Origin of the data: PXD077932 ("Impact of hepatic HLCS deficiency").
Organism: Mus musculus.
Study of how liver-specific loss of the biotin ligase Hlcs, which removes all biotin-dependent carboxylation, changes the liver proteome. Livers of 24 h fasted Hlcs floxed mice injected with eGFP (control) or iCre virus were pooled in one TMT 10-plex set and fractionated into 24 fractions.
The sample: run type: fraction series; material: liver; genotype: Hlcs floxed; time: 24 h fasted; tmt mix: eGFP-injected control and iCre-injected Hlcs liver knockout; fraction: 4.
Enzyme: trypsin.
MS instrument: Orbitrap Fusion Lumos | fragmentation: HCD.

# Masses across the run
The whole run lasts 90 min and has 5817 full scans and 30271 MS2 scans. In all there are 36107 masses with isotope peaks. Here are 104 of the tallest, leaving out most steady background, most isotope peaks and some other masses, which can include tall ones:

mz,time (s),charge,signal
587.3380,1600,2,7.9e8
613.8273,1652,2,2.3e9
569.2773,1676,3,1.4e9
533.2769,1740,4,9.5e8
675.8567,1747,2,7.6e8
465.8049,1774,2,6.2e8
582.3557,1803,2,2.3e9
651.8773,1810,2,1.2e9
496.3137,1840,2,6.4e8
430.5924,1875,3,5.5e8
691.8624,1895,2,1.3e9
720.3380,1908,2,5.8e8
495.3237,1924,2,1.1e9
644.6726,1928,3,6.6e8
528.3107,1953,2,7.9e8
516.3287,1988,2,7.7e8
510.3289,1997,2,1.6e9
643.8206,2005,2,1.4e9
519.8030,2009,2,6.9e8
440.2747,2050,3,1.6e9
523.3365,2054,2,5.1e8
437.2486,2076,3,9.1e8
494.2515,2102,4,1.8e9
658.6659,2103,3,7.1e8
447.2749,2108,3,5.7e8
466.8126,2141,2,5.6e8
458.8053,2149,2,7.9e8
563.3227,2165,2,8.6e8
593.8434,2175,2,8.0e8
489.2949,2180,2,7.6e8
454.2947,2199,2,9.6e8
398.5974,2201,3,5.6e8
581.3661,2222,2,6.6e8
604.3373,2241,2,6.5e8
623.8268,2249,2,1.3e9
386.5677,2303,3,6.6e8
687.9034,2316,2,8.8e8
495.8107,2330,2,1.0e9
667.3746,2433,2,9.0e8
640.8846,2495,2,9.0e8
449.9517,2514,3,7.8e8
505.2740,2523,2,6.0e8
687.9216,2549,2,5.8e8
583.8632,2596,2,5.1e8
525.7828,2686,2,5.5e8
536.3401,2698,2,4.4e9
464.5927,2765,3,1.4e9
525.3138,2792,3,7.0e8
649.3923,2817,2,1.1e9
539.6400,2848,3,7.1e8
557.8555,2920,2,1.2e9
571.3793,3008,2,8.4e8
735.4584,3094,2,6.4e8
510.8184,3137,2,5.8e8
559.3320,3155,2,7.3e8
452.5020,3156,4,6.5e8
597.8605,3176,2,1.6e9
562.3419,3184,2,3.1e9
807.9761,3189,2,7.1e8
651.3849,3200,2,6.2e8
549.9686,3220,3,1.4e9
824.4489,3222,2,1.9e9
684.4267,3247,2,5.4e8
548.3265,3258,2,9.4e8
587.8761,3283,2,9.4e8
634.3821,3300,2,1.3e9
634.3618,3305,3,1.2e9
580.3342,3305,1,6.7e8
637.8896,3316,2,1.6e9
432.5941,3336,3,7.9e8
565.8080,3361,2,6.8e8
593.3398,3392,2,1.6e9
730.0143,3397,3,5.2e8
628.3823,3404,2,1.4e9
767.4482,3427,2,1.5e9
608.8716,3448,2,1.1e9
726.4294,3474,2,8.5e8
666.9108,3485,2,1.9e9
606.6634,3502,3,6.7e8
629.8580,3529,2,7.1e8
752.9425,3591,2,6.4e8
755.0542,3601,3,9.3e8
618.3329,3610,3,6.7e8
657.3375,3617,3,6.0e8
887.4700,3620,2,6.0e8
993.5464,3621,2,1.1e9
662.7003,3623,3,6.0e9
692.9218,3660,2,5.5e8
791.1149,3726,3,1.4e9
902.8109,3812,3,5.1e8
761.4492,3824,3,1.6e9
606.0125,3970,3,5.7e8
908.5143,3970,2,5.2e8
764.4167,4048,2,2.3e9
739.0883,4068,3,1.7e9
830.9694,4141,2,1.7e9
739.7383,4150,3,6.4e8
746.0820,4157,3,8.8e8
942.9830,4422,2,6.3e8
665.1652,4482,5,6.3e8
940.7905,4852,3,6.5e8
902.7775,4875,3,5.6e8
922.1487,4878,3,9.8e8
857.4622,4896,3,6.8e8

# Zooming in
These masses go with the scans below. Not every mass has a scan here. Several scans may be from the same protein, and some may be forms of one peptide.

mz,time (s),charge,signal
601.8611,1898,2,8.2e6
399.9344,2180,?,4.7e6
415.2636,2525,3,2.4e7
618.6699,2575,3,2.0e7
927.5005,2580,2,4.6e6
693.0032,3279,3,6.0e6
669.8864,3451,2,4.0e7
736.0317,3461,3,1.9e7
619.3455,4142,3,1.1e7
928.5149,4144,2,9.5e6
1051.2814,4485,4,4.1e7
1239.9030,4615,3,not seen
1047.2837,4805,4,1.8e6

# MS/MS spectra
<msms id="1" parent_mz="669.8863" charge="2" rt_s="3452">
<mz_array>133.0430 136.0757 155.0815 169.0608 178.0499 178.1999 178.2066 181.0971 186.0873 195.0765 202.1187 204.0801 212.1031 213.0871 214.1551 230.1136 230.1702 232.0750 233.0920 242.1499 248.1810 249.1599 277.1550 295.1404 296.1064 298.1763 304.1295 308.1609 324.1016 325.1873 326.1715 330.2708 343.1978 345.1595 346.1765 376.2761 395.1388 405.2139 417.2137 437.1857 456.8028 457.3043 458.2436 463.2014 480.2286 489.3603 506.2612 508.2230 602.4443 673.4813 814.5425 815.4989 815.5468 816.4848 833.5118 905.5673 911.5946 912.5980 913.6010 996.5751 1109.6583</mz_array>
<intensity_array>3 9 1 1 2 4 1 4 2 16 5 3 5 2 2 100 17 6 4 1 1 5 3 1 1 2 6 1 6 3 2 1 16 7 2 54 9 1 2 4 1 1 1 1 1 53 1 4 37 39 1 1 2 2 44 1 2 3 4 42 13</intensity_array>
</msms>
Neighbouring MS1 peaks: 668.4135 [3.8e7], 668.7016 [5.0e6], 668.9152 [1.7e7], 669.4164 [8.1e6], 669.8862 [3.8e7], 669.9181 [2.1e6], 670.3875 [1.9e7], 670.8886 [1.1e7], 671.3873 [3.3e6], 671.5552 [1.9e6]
Identified fragments:
230.1136,b2+
376.2761,y1+
489.3603,y2+
833.5118,y5+
996.5751,y6+
673.4813,y4+
602.4443,y3+
230.1702,whole tag
343.1978,b3+
1109.6583,y7+
136.0757,imm. Y
395.1388,YC[+57.0215]A internal
345.1595,C[+57.0215]AL internal
324.1016,YC[+57.0215] internal
232.0750,C[+57.0215]A internal
249.1599,IY-CO internal
212.1031,b2-H2O+
202.1187,a2+
508.2230,IYC[+57.0215]A internal
437.1857,IYC[+57.0215] internal
277.1550,IY internal
133.0430,imm. C(cam)
325.1873,b3-H2O+
204.0801,C[+57.0215]A-CO internal
816.4848,y5-NH3+
214.1551,QI-CO internal
326.1715,b3-NH3+
213.0871,b2-NH3+
242.1499,QI internal
506.2612,b4+
296.1064,YC[+57.0215]-CO internal
458.2436,C[+57.0215]ALL internal
405.2139,QIY internal
Suggested sequence: TQIYC[+57.0215]ALLK[+229.1629]
Certainty: firm
Source protein: Aldehyde oxidase 3 (Aox3, G3X982)

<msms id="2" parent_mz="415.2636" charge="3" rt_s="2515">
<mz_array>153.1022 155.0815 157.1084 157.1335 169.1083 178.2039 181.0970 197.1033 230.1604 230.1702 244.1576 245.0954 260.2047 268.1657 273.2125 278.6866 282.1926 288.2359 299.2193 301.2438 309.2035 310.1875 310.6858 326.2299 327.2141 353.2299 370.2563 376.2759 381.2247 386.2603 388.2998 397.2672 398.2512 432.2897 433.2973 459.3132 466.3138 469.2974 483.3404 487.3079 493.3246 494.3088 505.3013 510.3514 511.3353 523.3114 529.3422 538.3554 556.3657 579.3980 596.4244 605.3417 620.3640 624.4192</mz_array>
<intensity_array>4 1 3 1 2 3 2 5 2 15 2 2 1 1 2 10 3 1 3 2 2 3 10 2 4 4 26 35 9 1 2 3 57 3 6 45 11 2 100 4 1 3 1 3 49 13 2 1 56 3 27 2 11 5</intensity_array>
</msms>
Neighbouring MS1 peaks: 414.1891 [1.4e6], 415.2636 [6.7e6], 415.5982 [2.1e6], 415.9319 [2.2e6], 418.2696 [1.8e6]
Identified fragments:
483.3404,a5+
398.2512,b4+
556.3657,y3-CH4SO+
511.3353,b5+
459.3132,y2-CH4SO+
376.2759,y1+
596.4244,a6+
370.2563,a4+
230.1702,whole tag
523.3114,y2+
620.3640,y3+
278.6866,y3-CH4SO++
310.6858,y3++
381.2247,b4-NH3+
197.1033,b2-NH3+
624.4192,b6+
327.2141,b3+
310.1875,b3-NH3+
299.2193,a3+
494.3088,b5-NH3+
309.2035,b3-H2O+
493.3246,b5-H2O+
505.3013,y2-H2O+
Suggested sequence: RGIAIIPM[+15.9949]K[+229.1629]
Certainty: firm
Source protein: Aldehyde oxidase 3 (Aox3, G3X982)

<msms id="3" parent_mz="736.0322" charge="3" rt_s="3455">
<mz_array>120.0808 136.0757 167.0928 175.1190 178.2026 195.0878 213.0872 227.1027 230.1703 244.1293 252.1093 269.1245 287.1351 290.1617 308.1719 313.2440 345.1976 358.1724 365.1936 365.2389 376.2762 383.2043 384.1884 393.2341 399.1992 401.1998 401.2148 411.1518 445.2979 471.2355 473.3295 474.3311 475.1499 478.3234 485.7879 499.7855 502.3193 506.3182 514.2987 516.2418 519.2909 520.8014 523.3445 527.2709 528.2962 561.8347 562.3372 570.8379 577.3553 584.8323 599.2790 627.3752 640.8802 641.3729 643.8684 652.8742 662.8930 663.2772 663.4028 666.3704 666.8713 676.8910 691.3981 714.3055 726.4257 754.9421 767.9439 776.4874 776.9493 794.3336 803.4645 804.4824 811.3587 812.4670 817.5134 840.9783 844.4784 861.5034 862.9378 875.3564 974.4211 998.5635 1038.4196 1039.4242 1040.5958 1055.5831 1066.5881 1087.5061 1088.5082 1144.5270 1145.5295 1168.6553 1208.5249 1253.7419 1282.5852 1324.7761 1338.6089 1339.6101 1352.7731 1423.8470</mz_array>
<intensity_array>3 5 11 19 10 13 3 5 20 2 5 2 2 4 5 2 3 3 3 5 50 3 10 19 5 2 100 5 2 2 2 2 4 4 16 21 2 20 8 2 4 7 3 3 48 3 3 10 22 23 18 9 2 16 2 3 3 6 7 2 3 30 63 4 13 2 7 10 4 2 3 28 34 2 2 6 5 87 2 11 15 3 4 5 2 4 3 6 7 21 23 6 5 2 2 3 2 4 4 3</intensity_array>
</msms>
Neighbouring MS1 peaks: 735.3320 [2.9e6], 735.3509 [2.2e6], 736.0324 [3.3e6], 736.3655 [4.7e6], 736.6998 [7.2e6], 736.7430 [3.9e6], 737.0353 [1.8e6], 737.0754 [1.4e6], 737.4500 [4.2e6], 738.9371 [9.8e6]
Identified fragments:
401.2148,y3+
861.5034,b6+
691.3981,b4+
528.2962,b8++
811.3587,y7-CH4SO+
804.4824,b5+
584.8323,b9++
1145.5295,y10-CH4SO+ iso1
577.3553,b3+
1144.5270,y10-CH4SO+
499.7855,b7++
230.1703,whole tag
506.3182,b2+
393.2341,b1+
175.1190,y1+
599.2790,y5-CH4SO+
974.4211,y8-CH4SO+
195.0878,GH internal
167.0928,GH-CO internal
875.3564,y7+
384.1884,y3-NH3+
776.4874,a5+
1088.5082,y9-CH4SO+ iso1
663.4028,a4+
663.2772,y5+
1087.5061,y9-CH4SO+
252.1093,GHG internal
1208.5249,y10+
136.0757,imm. Y
308.1719,LGH internal
227.1027,PE internal
1039.4242,y8+ iso1
844.4784,b6-NH3+
365.2389,a1+
1038.4196,y8+
519.2909,b8-H2O++
478.3234,a2+
475.1499,PDM[+15.9949]D internal
1055.5831,b8+
714.3055,y6-CH4SO+
383.2043,y3-H2O+
365.1936,LGHG internal
213.0872,PD internal
666.8713,b10++ iso1
998.5635,b7+
516.2418,y4+
471.2355,HGLY internal
1338.6089,y12-CH4SO+
666.3704,b10++
287.1351,y2-NH3+
Suggested sequence: [+229.1629]-YIANLGHGLYPDM[+15.9949]DPER
Certainty: firm
Source protein: Uroporphyrinogen decarboxylase (Urod, P70697)

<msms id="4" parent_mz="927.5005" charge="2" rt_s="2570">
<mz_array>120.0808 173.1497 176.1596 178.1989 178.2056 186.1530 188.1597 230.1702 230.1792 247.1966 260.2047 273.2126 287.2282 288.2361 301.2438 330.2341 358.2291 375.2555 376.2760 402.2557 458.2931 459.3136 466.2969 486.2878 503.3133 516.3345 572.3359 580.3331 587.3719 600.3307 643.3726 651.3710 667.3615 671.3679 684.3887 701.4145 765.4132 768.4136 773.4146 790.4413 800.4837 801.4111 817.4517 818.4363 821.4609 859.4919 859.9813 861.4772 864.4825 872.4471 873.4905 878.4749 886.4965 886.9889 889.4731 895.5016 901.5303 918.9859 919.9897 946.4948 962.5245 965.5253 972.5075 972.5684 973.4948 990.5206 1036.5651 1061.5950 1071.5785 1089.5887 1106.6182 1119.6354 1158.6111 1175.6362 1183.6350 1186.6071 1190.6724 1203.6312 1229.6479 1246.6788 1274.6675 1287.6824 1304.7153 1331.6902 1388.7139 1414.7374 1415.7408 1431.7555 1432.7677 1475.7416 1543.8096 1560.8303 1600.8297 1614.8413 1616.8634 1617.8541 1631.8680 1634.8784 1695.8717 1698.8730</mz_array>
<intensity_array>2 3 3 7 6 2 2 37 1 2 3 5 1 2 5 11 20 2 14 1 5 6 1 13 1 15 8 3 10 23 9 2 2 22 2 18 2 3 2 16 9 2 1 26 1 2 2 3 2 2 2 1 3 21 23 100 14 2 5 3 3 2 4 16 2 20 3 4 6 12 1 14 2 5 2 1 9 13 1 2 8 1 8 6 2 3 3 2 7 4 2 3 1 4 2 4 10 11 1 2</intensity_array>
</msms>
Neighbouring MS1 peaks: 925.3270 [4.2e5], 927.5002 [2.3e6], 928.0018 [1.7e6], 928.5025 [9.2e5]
Identified fragments:
895.5016,parent-CH4SO++
230.1702,whole tag
818.4363,b5+
889.4731,b6+
600.3307,b3+
671.3679,b4+
358.2291,b1+
990.5206,b7+
701.4145,y5-CH4SO+
790.4413,a5+
972.5684,y8-CH4SO+
516.3345,y3-CH4SO+
901.5303,y7-CH4SO+
1119.6354,y9-CH4SO+
376.2760,y1+
486.2878,b2+
1203.6312,b9+
1089.5887,b8+
330.2341,a1+
587.3719,y4-CH4SO+
643.3726,a4+
800.4837,y6-CH4SO+
1190.6724,y10-CH4SO+
572.3359,a3+
1274.6675,b10+
1304.7153,y11-CH4SO+
1432.7677,y12-CH4SO+
1071.5785,b8-H2O+
1331.6902,b11+
459.3136,y2-CH4SO+
458.2931,a2+
1175.6362,a9+
972.5075,b7-H2O+
1061.5950,a8+
1415.7408,b12-CH4SO+ iso1
1414.7374,b12-CH4SO+
861.4772,a6+
962.5245,a7+
580.3331,y3+
1036.5651,y8+
765.4132,y5+
973.4948,b7-NH3+
651.3710,y4+
801.4111,b5-NH3+
872.4471,b6-NH3+
965.5253,y7+
918.9859,parent-NH3++
1246.6788,a10+
1183.6350,y9+
120.0808,imm. F
864.4825,y6+
1186.6071,b9-NH3+
Suggested sequence: [+229.1629]-QQNAFATVNAGM[+15.9949]K[+229.1629]
Certainty: firm
Source protein: Aldehyde oxidase 3 (Aox3, G3X982)

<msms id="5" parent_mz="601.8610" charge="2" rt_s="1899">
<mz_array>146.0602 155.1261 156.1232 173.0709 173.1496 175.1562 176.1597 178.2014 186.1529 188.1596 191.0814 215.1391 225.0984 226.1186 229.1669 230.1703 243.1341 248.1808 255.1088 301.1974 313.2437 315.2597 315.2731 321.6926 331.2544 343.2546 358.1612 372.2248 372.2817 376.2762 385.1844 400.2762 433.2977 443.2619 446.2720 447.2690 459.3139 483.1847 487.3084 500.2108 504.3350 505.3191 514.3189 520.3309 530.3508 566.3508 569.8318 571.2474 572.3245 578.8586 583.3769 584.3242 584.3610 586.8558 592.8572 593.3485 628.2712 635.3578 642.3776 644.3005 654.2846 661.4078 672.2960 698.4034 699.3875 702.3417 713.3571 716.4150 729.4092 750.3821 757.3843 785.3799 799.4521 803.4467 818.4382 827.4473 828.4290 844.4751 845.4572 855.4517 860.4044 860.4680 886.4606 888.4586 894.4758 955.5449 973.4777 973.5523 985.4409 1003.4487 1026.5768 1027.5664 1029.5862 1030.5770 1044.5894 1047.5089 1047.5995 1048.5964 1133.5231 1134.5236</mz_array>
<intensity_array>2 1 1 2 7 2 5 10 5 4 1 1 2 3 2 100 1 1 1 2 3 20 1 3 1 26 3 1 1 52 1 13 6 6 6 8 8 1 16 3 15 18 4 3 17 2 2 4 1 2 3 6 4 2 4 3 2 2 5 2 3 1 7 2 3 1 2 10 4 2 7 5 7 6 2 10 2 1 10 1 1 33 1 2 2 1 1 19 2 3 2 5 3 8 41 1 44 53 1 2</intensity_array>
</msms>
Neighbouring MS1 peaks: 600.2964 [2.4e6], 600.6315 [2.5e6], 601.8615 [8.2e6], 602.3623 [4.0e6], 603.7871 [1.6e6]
Identified fragments:
230.1703,whole tag
376.2762,y1+
860.4680,y6+
343.2546,b1+
315.2597,a1+
487.3084,b3+
504.3350,y2+
400.2762,b2+
827.4473,b6+
716.4150,y4+
459.3139,a3+
799.4521,a6+
803.4467,y5+
584.3242,b4-H2O+
592.8572,parent-H2O++
584.3610,y3-NH3+
699.3875,b5+
583.3769,y3-H2O+
593.3485,parent-NH3++
698.4034,y4-H2O+
372.2817,a2+
Suggested sequence: [+229.1629]-LGSDPQK[+229.1629]
Certainty: good
Source protein: Cytosolic non-specific dipeptidase (Cndp2, Q9D1A2)

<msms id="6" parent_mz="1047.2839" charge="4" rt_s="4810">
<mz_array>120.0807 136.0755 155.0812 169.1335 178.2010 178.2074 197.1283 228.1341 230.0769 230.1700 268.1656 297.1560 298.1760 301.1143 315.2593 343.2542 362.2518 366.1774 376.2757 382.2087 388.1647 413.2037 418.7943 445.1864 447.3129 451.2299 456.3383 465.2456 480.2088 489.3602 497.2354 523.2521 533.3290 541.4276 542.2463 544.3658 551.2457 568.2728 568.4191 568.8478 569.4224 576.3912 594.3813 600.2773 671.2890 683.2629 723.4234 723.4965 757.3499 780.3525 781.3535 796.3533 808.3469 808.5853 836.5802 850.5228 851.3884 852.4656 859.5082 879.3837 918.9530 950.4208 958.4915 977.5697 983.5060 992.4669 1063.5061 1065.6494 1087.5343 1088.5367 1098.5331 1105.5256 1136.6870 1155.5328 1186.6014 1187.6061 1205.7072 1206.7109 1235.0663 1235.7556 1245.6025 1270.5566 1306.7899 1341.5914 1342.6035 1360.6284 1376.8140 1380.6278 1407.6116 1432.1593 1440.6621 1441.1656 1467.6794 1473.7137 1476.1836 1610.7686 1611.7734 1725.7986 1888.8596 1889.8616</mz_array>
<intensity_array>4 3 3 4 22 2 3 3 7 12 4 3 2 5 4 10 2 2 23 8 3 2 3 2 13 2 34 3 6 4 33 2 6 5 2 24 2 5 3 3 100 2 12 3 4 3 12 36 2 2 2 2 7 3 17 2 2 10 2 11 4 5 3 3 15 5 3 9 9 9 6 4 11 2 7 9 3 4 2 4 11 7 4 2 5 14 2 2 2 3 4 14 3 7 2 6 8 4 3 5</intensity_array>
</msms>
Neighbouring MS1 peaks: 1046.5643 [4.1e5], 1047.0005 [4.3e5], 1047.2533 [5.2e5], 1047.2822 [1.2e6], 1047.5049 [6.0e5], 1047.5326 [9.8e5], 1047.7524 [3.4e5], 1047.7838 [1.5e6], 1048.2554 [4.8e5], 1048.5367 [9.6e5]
Identified fragments:
569.4224,b3+
723.4965,b5+
456.3383,b2+
497.2354,PGIND internal
376.2757,y1+
836.5802,b6+
983.5060,y6+
1360.6284,y9+
447.3129,y2+
230.1700,whole tag
594.3813,y3+
723.4234,y4+
1136.6870,b9+
1245.6025,y8+
852.4656,y5+
343.2542,b1+
1065.6494,b8+
382.2087,PGIN internal
1611.7734,y11+ iso1
230.0769,ND internal
1473.7137,y10+
1098.5331,y7+
1610.7686,y11+
992.4669,y14-H2O++
301.1143,NDA internal
1889.8616,y13+ iso1
541.4276,a3+
568.2728,PGINDA internal
1342.6035,y20++
268.1656,IPG internal
1306.7899,b11+
1440.6621,y22++
1235.7556,b10+
315.2593,a1+
1105.5256,y16++
120.0807,imm. F
1725.7986,y12+
671.2890,PVTDEE internal
169.1335,PV-CO internal
155.0812,PG internal
808.5853,a6+
1432.1593,y22-NH3++
1888.8596,y13+
1467.6794,y23-NH3++
136.0755,imm. Y
228.1341,IN internal
197.1283,PV internal
451.2299,EHAL internal
1476.1836,y23++
413.2037,PVTD internal
366.1774,DHI internal
542.2463,PVTDE internal
298.1760,PVT internal
Suggested sequence: [+229.1629]-ILIPGINDAVAPVTDEEHALYDHIDFDMEEFAK[+229.1629]
Certainty: firm
Source protein: Cytosolic non-specific dipeptidase (Cndp2, Q9D1A2)
Apparently also in the isolation window: [+229.1629]-ELEDLEEVPPGNVLGIGGLQDFVLK[+229.1629] (3+, m/z 1046.91): y2+ 489.3602, y5+ 850.5228, b6+ 958.4915, b7+ 1087.5343, b8+ 1186.6014, y9+ 1205.7072

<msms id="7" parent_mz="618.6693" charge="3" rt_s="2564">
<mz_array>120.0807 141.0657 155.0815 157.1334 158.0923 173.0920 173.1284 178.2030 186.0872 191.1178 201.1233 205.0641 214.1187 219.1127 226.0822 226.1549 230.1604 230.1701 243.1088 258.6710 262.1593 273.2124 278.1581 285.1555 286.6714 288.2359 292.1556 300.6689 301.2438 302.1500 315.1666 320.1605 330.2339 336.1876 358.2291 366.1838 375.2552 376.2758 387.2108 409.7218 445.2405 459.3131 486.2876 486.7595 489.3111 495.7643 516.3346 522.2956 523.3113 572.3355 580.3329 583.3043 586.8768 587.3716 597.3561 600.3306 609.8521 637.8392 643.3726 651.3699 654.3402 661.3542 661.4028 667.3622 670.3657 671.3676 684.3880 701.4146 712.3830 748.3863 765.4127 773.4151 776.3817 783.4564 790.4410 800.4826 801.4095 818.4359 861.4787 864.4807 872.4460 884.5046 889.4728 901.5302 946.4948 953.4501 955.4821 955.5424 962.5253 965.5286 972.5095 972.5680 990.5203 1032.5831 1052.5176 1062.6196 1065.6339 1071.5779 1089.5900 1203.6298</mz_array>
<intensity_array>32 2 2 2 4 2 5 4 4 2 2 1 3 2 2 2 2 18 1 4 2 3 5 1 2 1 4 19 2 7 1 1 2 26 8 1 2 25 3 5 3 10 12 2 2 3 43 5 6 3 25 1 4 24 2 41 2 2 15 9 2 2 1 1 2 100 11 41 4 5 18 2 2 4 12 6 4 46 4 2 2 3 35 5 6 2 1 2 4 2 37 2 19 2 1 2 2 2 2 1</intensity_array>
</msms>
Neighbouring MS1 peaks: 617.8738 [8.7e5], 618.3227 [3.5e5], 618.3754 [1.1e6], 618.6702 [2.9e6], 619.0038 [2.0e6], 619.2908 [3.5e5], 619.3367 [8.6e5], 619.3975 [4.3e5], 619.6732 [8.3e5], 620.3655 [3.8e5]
Same neutral mass as scan 4, at another charge and at about the same time. Shared peaks include scan 4's b8+, b9+, y1+, y3+, y4+, y5+, y6+ and y7+.
Identified fragments:
671.3676,b4+
818.4359,b5+
516.3346,y3-CH4SO+
701.4146,y5-CH4SO+
600.3306,b3+
972.5095,b7-H2O+
889.4728,b6+
120.0807,imm. F
376.2758,y1+
580.3329,y3+
587.3716,y4-CH4SO+
990.5203,b7+
230.1701,whole tag
765.4127,y5+
643.3726,a4+
486.2876,b2+
790.4410,a5+
459.3131,y2-CH4SO+
651.3699,y4+
358.2291,b1+
302.1500,FAT-H2O internal
523.3113,y2+
800.4826,y6-CH4SO+
173.1284,TV-CO internal
901.5302,y7-CH4SO+
748.3863,y5-NH3+
186.0872,NA internal
861.4787,a6+
962.5253,a7+
158.0923,NA-CO internal
801.4095,b5-NH3+
572.3355,a3+
214.1187,VN internal
1071.5779,b8-H2O+
1089.5900,b8+
864.4807,y6+
173.0920,AT internal
219.1127,AF internal
201.1233,TV internal
972.5680,y8-CH4SO+
191.1178,AF-CO internal
230.1604,y2-CH4SO++
330.2339,a1+
965.5286,y7+
262.1593,y2++
872.4460,b6-NH3+
155.0815,AT-H2O internal
654.3402,b4-NH3+
320.1605,FAT internal
205.0641,GM[+15.9949] internal
243.1088,QN internal
1203.6298,b9+
315.1666,TVN internal
285.1555,VNA internal
583.3043,b3-NH3+
Suggested sequence: [+229.1629]-QQNAFATVNAGM[+15.9949]K[+229.1629]
Certainty: firm
Source protein: Aldehyde oxidase 3 (Aox3, G3X982)

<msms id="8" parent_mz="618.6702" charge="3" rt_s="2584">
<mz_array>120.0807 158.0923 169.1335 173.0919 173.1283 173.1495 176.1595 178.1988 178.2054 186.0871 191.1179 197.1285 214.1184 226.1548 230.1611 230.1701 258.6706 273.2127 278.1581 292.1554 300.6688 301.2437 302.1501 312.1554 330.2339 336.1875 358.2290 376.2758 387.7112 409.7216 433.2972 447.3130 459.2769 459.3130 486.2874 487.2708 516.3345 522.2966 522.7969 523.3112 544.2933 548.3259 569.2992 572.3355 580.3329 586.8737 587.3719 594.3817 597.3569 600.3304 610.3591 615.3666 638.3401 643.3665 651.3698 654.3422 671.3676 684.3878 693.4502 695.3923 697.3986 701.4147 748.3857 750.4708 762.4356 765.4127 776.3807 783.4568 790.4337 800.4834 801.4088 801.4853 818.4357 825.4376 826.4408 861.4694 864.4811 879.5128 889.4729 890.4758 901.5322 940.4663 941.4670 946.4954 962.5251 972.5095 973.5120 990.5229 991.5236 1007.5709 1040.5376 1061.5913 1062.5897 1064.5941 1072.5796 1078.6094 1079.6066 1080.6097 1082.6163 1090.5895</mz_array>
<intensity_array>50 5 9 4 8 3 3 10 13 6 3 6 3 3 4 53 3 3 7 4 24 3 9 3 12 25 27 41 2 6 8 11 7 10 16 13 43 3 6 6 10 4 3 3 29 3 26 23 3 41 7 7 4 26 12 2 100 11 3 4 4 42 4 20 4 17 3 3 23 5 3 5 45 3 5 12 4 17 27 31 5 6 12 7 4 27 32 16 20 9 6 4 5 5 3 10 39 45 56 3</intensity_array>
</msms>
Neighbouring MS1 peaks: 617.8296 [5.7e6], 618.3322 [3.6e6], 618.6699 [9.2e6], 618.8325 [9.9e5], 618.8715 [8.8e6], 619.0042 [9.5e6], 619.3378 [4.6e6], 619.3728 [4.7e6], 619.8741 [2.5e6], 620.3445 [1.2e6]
Same neutral mass as scan 4, at another charge and at about the same time. The peaks in common include scan 4's b5+, b6+, b7+, y1+, y3+, y4+, y5+ and y6+.
Identified fragments:
671.3676,b4+
230.1701,whole tag
120.0807,imm. F
818.4357,b5+
516.3345,y3-CH4SO+
701.4147,y5-CH4SO+
376.2758,y1+
600.3304,b3+
973.5120,b7-H2O+ iso1
580.3329,y3+
358.2290,b1+
972.5095,b7-H2O+
889.4729,b6+
587.3719,y4-CH4SO+
991.5236,b7+ iso1
765.4127,y5+
990.5229,b7+
486.2874,b2+
330.2339,a1+
651.3698,y4+
459.3130,y2-CH4SO+
523.3112,y2+
800.4834,y6-CH4SO+
901.5322,y7-CH4SO+
748.3857,y5-NH3+
864.4811,y6+
962.5251,a7+
801.4088,b5-NH3+
572.3355,a3+
654.3422,b4-NH3+
Suggested sequence: [+229.1629]-QQNAFATVNAGM[+15.9949]K[+229.1629]
Certainty: firm
Source protein: Aldehyde oxidase 3 (Aox3, G3X982)
Apparently also in the isolation window: [+229.1629]-QEGVFAK[+229.1629] (2+, m/z 618.87): y2+ 447.3130, b2+ 487.2708, b3+ 544.2933, y3+ 594.3817, y4+ 693.4502, y5+ 750.4708, b5+ 790.4337, b6+ 861.4694, y6+ 879.5128

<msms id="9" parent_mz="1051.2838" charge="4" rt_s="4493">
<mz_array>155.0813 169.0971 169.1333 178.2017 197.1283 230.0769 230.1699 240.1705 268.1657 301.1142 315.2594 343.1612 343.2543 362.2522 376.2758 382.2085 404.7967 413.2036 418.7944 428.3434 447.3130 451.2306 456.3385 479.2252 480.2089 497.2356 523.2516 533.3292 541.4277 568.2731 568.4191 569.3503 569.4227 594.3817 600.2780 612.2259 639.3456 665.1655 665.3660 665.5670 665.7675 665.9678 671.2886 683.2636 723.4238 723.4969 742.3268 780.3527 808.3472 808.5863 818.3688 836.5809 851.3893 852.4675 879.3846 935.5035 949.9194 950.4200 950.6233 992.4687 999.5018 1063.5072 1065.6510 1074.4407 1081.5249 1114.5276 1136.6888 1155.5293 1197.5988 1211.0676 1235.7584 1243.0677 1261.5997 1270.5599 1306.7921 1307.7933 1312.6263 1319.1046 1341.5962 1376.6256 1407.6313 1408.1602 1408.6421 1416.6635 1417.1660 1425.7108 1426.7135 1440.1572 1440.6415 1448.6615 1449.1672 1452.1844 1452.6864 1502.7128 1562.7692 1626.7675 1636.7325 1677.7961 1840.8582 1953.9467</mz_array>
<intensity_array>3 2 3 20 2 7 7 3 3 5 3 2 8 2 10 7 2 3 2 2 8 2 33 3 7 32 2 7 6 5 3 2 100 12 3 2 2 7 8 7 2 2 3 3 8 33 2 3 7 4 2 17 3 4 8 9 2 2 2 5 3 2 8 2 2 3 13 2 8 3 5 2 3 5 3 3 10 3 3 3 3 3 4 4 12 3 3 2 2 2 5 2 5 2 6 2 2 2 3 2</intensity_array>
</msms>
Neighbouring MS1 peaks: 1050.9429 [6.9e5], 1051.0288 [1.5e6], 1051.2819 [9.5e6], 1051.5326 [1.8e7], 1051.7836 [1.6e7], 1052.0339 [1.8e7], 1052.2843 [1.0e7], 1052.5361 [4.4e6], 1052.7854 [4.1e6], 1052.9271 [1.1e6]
Compared with scan 6, this peptide measures about 16.00 Da heavier. Recurring here: scan 6's b9+, b10+, b11+, y1+, y2+, y3+, y4+ and y5+. Shifted by that mass: scan 6's y6+ to 999.5018, y7+ to 1114.5276, y8+ to 1261.5997, y9+ to 1376.6256, y11+ to 1626.7675.
Identified fragments:
569.4227,b3+
723.4969,b5+
456.3385,b2+
497.2356,PGIND internal
836.5809,b6+
1136.6888,b9+
594.3817,y3+
1417.1660,y22-CH4SO++ iso1
1312.6263,y9-CH4SO+
376.2758,y1+
935.5035,y6-CH4SO+
1197.5988,y8-CH4SO+
447.3130,y2+
343.2543,b1+
723.4238,y4+
1065.6510,b8+
230.1699,whole tag
230.0769,ND internal
382.2085,PGIN internal
541.4277,a3+
1562.7692,y11-CH4SO+
1235.7584,b10+
568.2731,PGINDA internal
301.1142,NDA internal
1449.1672,y22++ iso1
1416.6635,y22-CH4SO++
808.5863,a6+
852.4675,y5+
1114.5276,y7+
169.1333,PV-CO internal
1376.6256,y9+
1341.5962,y20-H2O++
1426.7135,y10-CH4SO+ iso1
671.2886,PVTDEE internal
1307.7933,b11+ iso1
315.2594,a1+
1261.5997,y8+
1840.8582,y13-CH4SO+
413.2036,PVTD internal
999.5018,y6+
1306.7921,b11+
268.1657,IPG internal
155.0813,PG internal
1425.7108,y10-CH4SO+
950.6233,b7+
1677.7961,y12-CH4SO+
343.1612,IND internal
197.1283,PV internal
1953.9467,y14-CH4SO+
1448.6615,y22++
1440.1572,y22-NH3++
451.2306,EHAL internal
428.3434,a2+
1626.7675,y11+
169.0971,AP internal
Suggested sequence: [+229.1629]-ILIPGINDAVAPVTDEEHALYDHIDFDM[+15.9949]EEFAK[+229.1629]
Certainty: firm
Source protein: Cytosolic non-specific dipeptidase (Cndp2, Q9D1A2)

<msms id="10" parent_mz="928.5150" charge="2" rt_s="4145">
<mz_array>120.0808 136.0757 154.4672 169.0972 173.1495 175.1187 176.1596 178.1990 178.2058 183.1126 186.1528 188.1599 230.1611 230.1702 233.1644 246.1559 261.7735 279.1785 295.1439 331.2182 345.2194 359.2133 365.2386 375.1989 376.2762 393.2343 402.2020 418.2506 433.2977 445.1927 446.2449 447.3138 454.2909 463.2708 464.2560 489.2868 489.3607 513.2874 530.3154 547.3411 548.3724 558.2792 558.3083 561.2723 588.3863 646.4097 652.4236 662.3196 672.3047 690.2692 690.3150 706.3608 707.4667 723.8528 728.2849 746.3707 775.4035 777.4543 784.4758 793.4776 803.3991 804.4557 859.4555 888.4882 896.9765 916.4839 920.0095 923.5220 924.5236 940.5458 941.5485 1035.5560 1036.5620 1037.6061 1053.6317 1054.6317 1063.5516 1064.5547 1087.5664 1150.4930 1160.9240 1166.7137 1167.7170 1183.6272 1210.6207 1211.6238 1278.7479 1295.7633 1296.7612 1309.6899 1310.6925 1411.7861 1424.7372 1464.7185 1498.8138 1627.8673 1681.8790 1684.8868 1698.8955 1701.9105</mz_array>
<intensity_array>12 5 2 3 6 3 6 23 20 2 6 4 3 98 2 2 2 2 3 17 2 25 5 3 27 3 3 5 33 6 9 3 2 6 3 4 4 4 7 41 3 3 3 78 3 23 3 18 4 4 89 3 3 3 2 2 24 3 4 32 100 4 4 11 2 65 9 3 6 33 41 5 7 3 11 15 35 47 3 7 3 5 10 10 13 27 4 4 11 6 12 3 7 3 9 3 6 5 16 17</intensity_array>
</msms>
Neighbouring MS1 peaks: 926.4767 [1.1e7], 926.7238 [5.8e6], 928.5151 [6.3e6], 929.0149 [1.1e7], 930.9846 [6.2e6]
Identified fragments:
803.3991,b5+
230.1702,whole tag
690.3150,b4+
561.2723,b3+
916.4839,b6+
547.3411,y3+
1063.5516,b7+
433.2977,y2+
940.5458,y6+
793.4776,y5+
376.2762,y1+
359.2133,b1+
775.4035,a5+
646.4097,y4+
662.3196,a4+
331.2182,a1+
1054.6317,y7+ iso1
1210.6207,b8+
120.0808,imm. F
1053.6317,y7+
888.4882,a6+
446.2449,b2+
920.0095,parent-NH3++
530.3154,y3-NH3+
1309.6899,b9+
445.1927,SDEL internal
418.2506,a2+
1035.5560,a7+
1166.7137,y8+
1295.7633,y9+
672.3047,b4-H2O+
295.1439,FF internal
923.5220,y6-NH3+
Suggested sequence: [+229.1629]-ESDELIFFVNGK[+229.1629]
Certainty: firm
Source protein: Aldehyde oxidase 3 (Aox3, G3X982) (or a close relative)

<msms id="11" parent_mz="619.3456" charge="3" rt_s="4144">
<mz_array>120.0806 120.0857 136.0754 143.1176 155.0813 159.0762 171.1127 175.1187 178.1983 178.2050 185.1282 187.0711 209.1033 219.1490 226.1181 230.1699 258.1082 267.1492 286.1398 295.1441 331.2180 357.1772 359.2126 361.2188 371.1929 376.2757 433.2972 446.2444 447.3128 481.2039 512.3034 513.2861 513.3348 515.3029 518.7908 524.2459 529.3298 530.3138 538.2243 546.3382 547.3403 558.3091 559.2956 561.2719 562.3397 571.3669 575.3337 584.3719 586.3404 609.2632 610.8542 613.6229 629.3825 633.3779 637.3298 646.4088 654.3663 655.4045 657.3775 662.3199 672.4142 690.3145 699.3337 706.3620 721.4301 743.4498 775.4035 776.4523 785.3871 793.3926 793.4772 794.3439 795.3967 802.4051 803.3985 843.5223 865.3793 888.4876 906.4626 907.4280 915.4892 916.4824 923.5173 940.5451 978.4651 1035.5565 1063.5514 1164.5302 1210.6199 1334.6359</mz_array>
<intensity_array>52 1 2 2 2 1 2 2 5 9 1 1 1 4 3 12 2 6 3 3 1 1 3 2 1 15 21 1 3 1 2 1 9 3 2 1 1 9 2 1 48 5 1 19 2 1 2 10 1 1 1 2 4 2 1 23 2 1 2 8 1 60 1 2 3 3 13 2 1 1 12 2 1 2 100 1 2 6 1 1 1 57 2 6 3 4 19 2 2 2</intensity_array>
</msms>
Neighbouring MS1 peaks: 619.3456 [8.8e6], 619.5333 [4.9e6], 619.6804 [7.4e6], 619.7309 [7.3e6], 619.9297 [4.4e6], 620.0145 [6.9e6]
Same neutral mass as scan 10, in a different charge state and at about the same time. Recurring here: scan 10's b7+, b8+, y1+, y2+, y3+, y4+, y5+ and y6+.
Identified fragments:
803.3985,b5+
690.3145,b4+
916.4824,b6+
120.0806,imm. F
547.3403,y3+
646.4088,y4+
433.2972,y2+
1063.5514,b7+
561.2719,b3+
376.2757,y1+
775.4035,a5+
230.1699,whole tag
793.4772,y5+
530.3138,y3-NH3+
662.3199,a4+
267.1492,FF-CO internal
888.4876,a6+
940.5451,y6+
629.3825,y4-NH3+
1035.5565,a7+
295.1441,FF internal
359.2126,b1+
776.4523,y5-NH3+
1210.6199,b8+
923.5173,y6-NH3+
331.2180,a1+
785.3871,b5-H2O+
446.2444,b2+
529.3298,y3-H2O+
Suggested sequence: [+229.1629]-ESDELIFFVNGK[+229.1629]
Certainty: firm
Source protein: Aldehyde oxidase 3 (Aox3, G3X982) (or a close relative)

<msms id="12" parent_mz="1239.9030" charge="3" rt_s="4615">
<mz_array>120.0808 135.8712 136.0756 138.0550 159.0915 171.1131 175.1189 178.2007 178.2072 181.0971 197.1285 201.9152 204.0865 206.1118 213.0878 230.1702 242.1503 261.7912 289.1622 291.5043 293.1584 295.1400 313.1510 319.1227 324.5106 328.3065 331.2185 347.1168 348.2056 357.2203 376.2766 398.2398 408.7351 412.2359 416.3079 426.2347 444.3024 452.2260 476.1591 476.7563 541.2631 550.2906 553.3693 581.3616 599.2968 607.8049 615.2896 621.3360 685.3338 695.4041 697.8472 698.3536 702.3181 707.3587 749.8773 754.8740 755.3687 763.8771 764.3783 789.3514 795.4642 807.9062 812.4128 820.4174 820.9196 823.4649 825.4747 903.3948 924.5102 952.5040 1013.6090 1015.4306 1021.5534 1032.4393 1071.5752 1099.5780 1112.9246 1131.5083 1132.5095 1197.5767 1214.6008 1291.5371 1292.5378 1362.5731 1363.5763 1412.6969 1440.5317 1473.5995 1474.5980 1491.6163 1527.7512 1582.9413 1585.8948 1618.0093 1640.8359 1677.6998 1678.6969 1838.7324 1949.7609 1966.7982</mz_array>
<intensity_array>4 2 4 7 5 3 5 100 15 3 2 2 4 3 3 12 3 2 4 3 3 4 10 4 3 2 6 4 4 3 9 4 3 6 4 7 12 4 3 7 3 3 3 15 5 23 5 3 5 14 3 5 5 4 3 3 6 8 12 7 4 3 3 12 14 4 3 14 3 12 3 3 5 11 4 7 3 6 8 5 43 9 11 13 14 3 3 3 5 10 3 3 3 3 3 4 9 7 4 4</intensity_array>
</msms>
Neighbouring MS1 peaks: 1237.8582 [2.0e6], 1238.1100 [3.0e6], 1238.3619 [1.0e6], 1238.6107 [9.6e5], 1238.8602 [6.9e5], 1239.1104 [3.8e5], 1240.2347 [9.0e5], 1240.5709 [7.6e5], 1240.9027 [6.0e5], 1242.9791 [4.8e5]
Identified fragments:
1214.6008,b8+
607.8049,b8++
581.3616,b3+
820.9196,b12++ iso1
1363.5763,y11+ iso1
695.4041,b4+
903.3948,y7+
1362.5731,y11+
952.5040,b6+
230.1702,whole tag
820.4174,b12++
444.3024,b2+
764.3783,b11++ iso1
1292.5378,y10+ iso1
1032.4393,y8+
1491.6163,y12+
313.1510,PTN internal
1291.5371,y10+
763.8771,b11++
1132.5095,y9+ iso1
426.2347,PTNL internal
1099.5780,b7+
789.3514,y6+
476.7563,b6++
412.2359,b5++
755.3687,b11-NH3++
331.2185,b1+
1131.5083,y9+
159.0915,imm. W
1474.5980,y12-NH3+
599.2968,b8-NH3++
702.3181,y5+
615.2896,y4+
1197.5767,b8-NH3+
175.1189,y1+
698.3536,b10-H2O++ iso1
289.1622,y2+
823.4649,b5+
348.2056,b4++
319.1227,C[+57.0215]W-CO internal
1677.6998,y13+
120.0808,imm. F
416.3079,a2+
295.1400,PTN-H2O internal
1071.5752,a7+
795.4642,a5+
347.1168,C[+57.0215]W internal
136.0756,imm. Y
452.2260,y3+
697.8472,b10-H2O++
754.8740,b11-H2O++
553.3693,a3+
1473.5995,y12-H2O+
1412.6969,b10+
550.2906,b7++
213.0878,DP internal
476.1591,C[+57.0215]WE internal
242.1503,LQ internal
924.5102,a6+
Suggested sequence: [+229.1629]-TIHNQEFDPTNLLQC[+57.0215]WEAC[+57.0215]VENSSYYNR
Certainty: firm
Source protein: Aldehyde oxidase 3 (Aox3, G3X982)

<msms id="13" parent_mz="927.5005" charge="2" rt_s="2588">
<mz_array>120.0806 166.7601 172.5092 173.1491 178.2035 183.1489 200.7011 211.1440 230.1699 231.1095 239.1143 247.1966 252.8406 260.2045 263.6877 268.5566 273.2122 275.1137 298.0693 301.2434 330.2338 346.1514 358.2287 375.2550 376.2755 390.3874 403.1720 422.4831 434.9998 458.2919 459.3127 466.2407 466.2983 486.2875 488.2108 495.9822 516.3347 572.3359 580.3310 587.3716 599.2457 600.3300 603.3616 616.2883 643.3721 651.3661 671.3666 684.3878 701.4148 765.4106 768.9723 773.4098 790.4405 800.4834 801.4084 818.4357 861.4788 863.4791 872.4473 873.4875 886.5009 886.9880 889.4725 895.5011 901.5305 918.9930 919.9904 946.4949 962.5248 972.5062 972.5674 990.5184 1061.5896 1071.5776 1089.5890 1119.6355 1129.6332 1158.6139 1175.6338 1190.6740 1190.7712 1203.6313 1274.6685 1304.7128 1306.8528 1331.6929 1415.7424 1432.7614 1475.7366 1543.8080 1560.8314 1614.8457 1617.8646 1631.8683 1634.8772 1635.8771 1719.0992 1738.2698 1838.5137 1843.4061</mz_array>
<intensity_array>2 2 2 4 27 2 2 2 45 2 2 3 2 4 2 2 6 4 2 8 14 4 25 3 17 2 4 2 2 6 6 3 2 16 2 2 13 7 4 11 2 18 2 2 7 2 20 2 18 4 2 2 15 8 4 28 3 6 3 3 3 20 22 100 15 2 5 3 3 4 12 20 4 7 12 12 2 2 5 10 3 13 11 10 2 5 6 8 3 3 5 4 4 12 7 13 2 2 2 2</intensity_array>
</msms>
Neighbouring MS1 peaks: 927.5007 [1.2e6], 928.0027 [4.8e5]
Same precursor as scan 4 and at about the same time. Recurring here: scan 4's b8+, b9+, b10+, b11+, y1+, y3+, y4+ and y5+.
Identified fragments:
895.5011,parent-CH4SO++
230.1699,whole tag
818.4357,b5+
358.2287,b1+
889.4725,b6+
990.5184,b7+
671.3666,b4+
701.4148,y5-CH4SO+
600.3300,b3+
376.2755,y1+
486.2875,b2+
790.4405,a5+
901.5305,y7-CH4SO+
330.2338,a1+
516.3347,y3-CH4SO+
1203.6313,b9+
1119.6355,y9-CH4SO+
1089.5890,b8+
972.5674,y8-CH4SO+
1274.6685,b10+
587.3716,y4-CH4SO+
1190.6740,y10-CH4SO+
1304.7128,y11-CH4SO+
800.4834,y6-CH4SO+
572.3359,a3+
643.3721,a4+
1071.5776,b8-H2O+
459.3127,y2-CH4SO+
458.2919,a2+
1331.6929,b11+
1175.6338,a9+
972.5062,b7-H2O+
765.4106,y5+
1061.5896,a8+
801.4084,b5-NH3+
580.3310,y3+
872.4473,b6-NH3+
861.4788,a6+
962.5248,a7+
918.9930,parent-NH3++
651.3661,y4+
120.0806,imm. F
Suggested sequence: [+229.1629]-QQNAFATVNAGM[+15.9949]K[+229.1629]
Certainty: firm
Source protein: Aldehyde oxidase 3 (Aox3, G3X982)

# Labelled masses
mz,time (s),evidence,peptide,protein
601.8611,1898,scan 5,[+229.1629]-LGSDPQK[+229.1629],Cndp2
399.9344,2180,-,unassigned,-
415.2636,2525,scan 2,RGIAIIPM[+15.9949]K[+229.1629],Aox3
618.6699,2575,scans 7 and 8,[+229.1629]-QQNAFATVNAGM[+15.9949]K[+229.1629],Aox3
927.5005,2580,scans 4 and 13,[+229.1629]-QQNAFATVNAGM[+15.9949]K[+229.1629],Aox3
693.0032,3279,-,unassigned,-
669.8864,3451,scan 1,TQIYC[+57.0215]ALLK[+229.1629],Aox3
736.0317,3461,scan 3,[+229.1629]-YIANLGHGLYPDM[+15.9949]DPER,Urod
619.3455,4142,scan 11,[+229.1629]-ESDELIFFVNGK[+229.1629],Aox3 (or a close relative)
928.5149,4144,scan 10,[+229.1629]-ESDELIFFVNGK[+229.1629],Aox3 (or a close relative)
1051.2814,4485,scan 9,[+229.1629]-ILIPGINDAVAPVTDEEHALYDHIDFDM[+15.9949]EEFAK[+229.1629],Cndp2
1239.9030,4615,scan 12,[+229.1629]-TIHNQEFDPTNLLQC[+57.0215]WEAC[+57.0215]VENSSYYNR,Aox3
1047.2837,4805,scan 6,[+229.1629]-ILIPGINDAVAPVTDEEHALYDHIDFDMEEFAK[+229.1629],Cndp2

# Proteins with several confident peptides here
- Scans 1, 2, 4, 7, 8, 10, 11, 12 and 13: 5 peptides of Aldehyde oxidase 3 (Aox3, G3X982). These scans cover residues 6-17, 331-339, 434-446, 958-985 and 1001-1009 of its 1335 residues. 1 of the peptides could also come from a close relative.
- Scans 5, 6 and 9: 2 peptides of Cytosolic non-specific dipeptidase (Cndp2, Q9D1A2). These scans cover residues 85-91 and 257-289 of its 475 residues.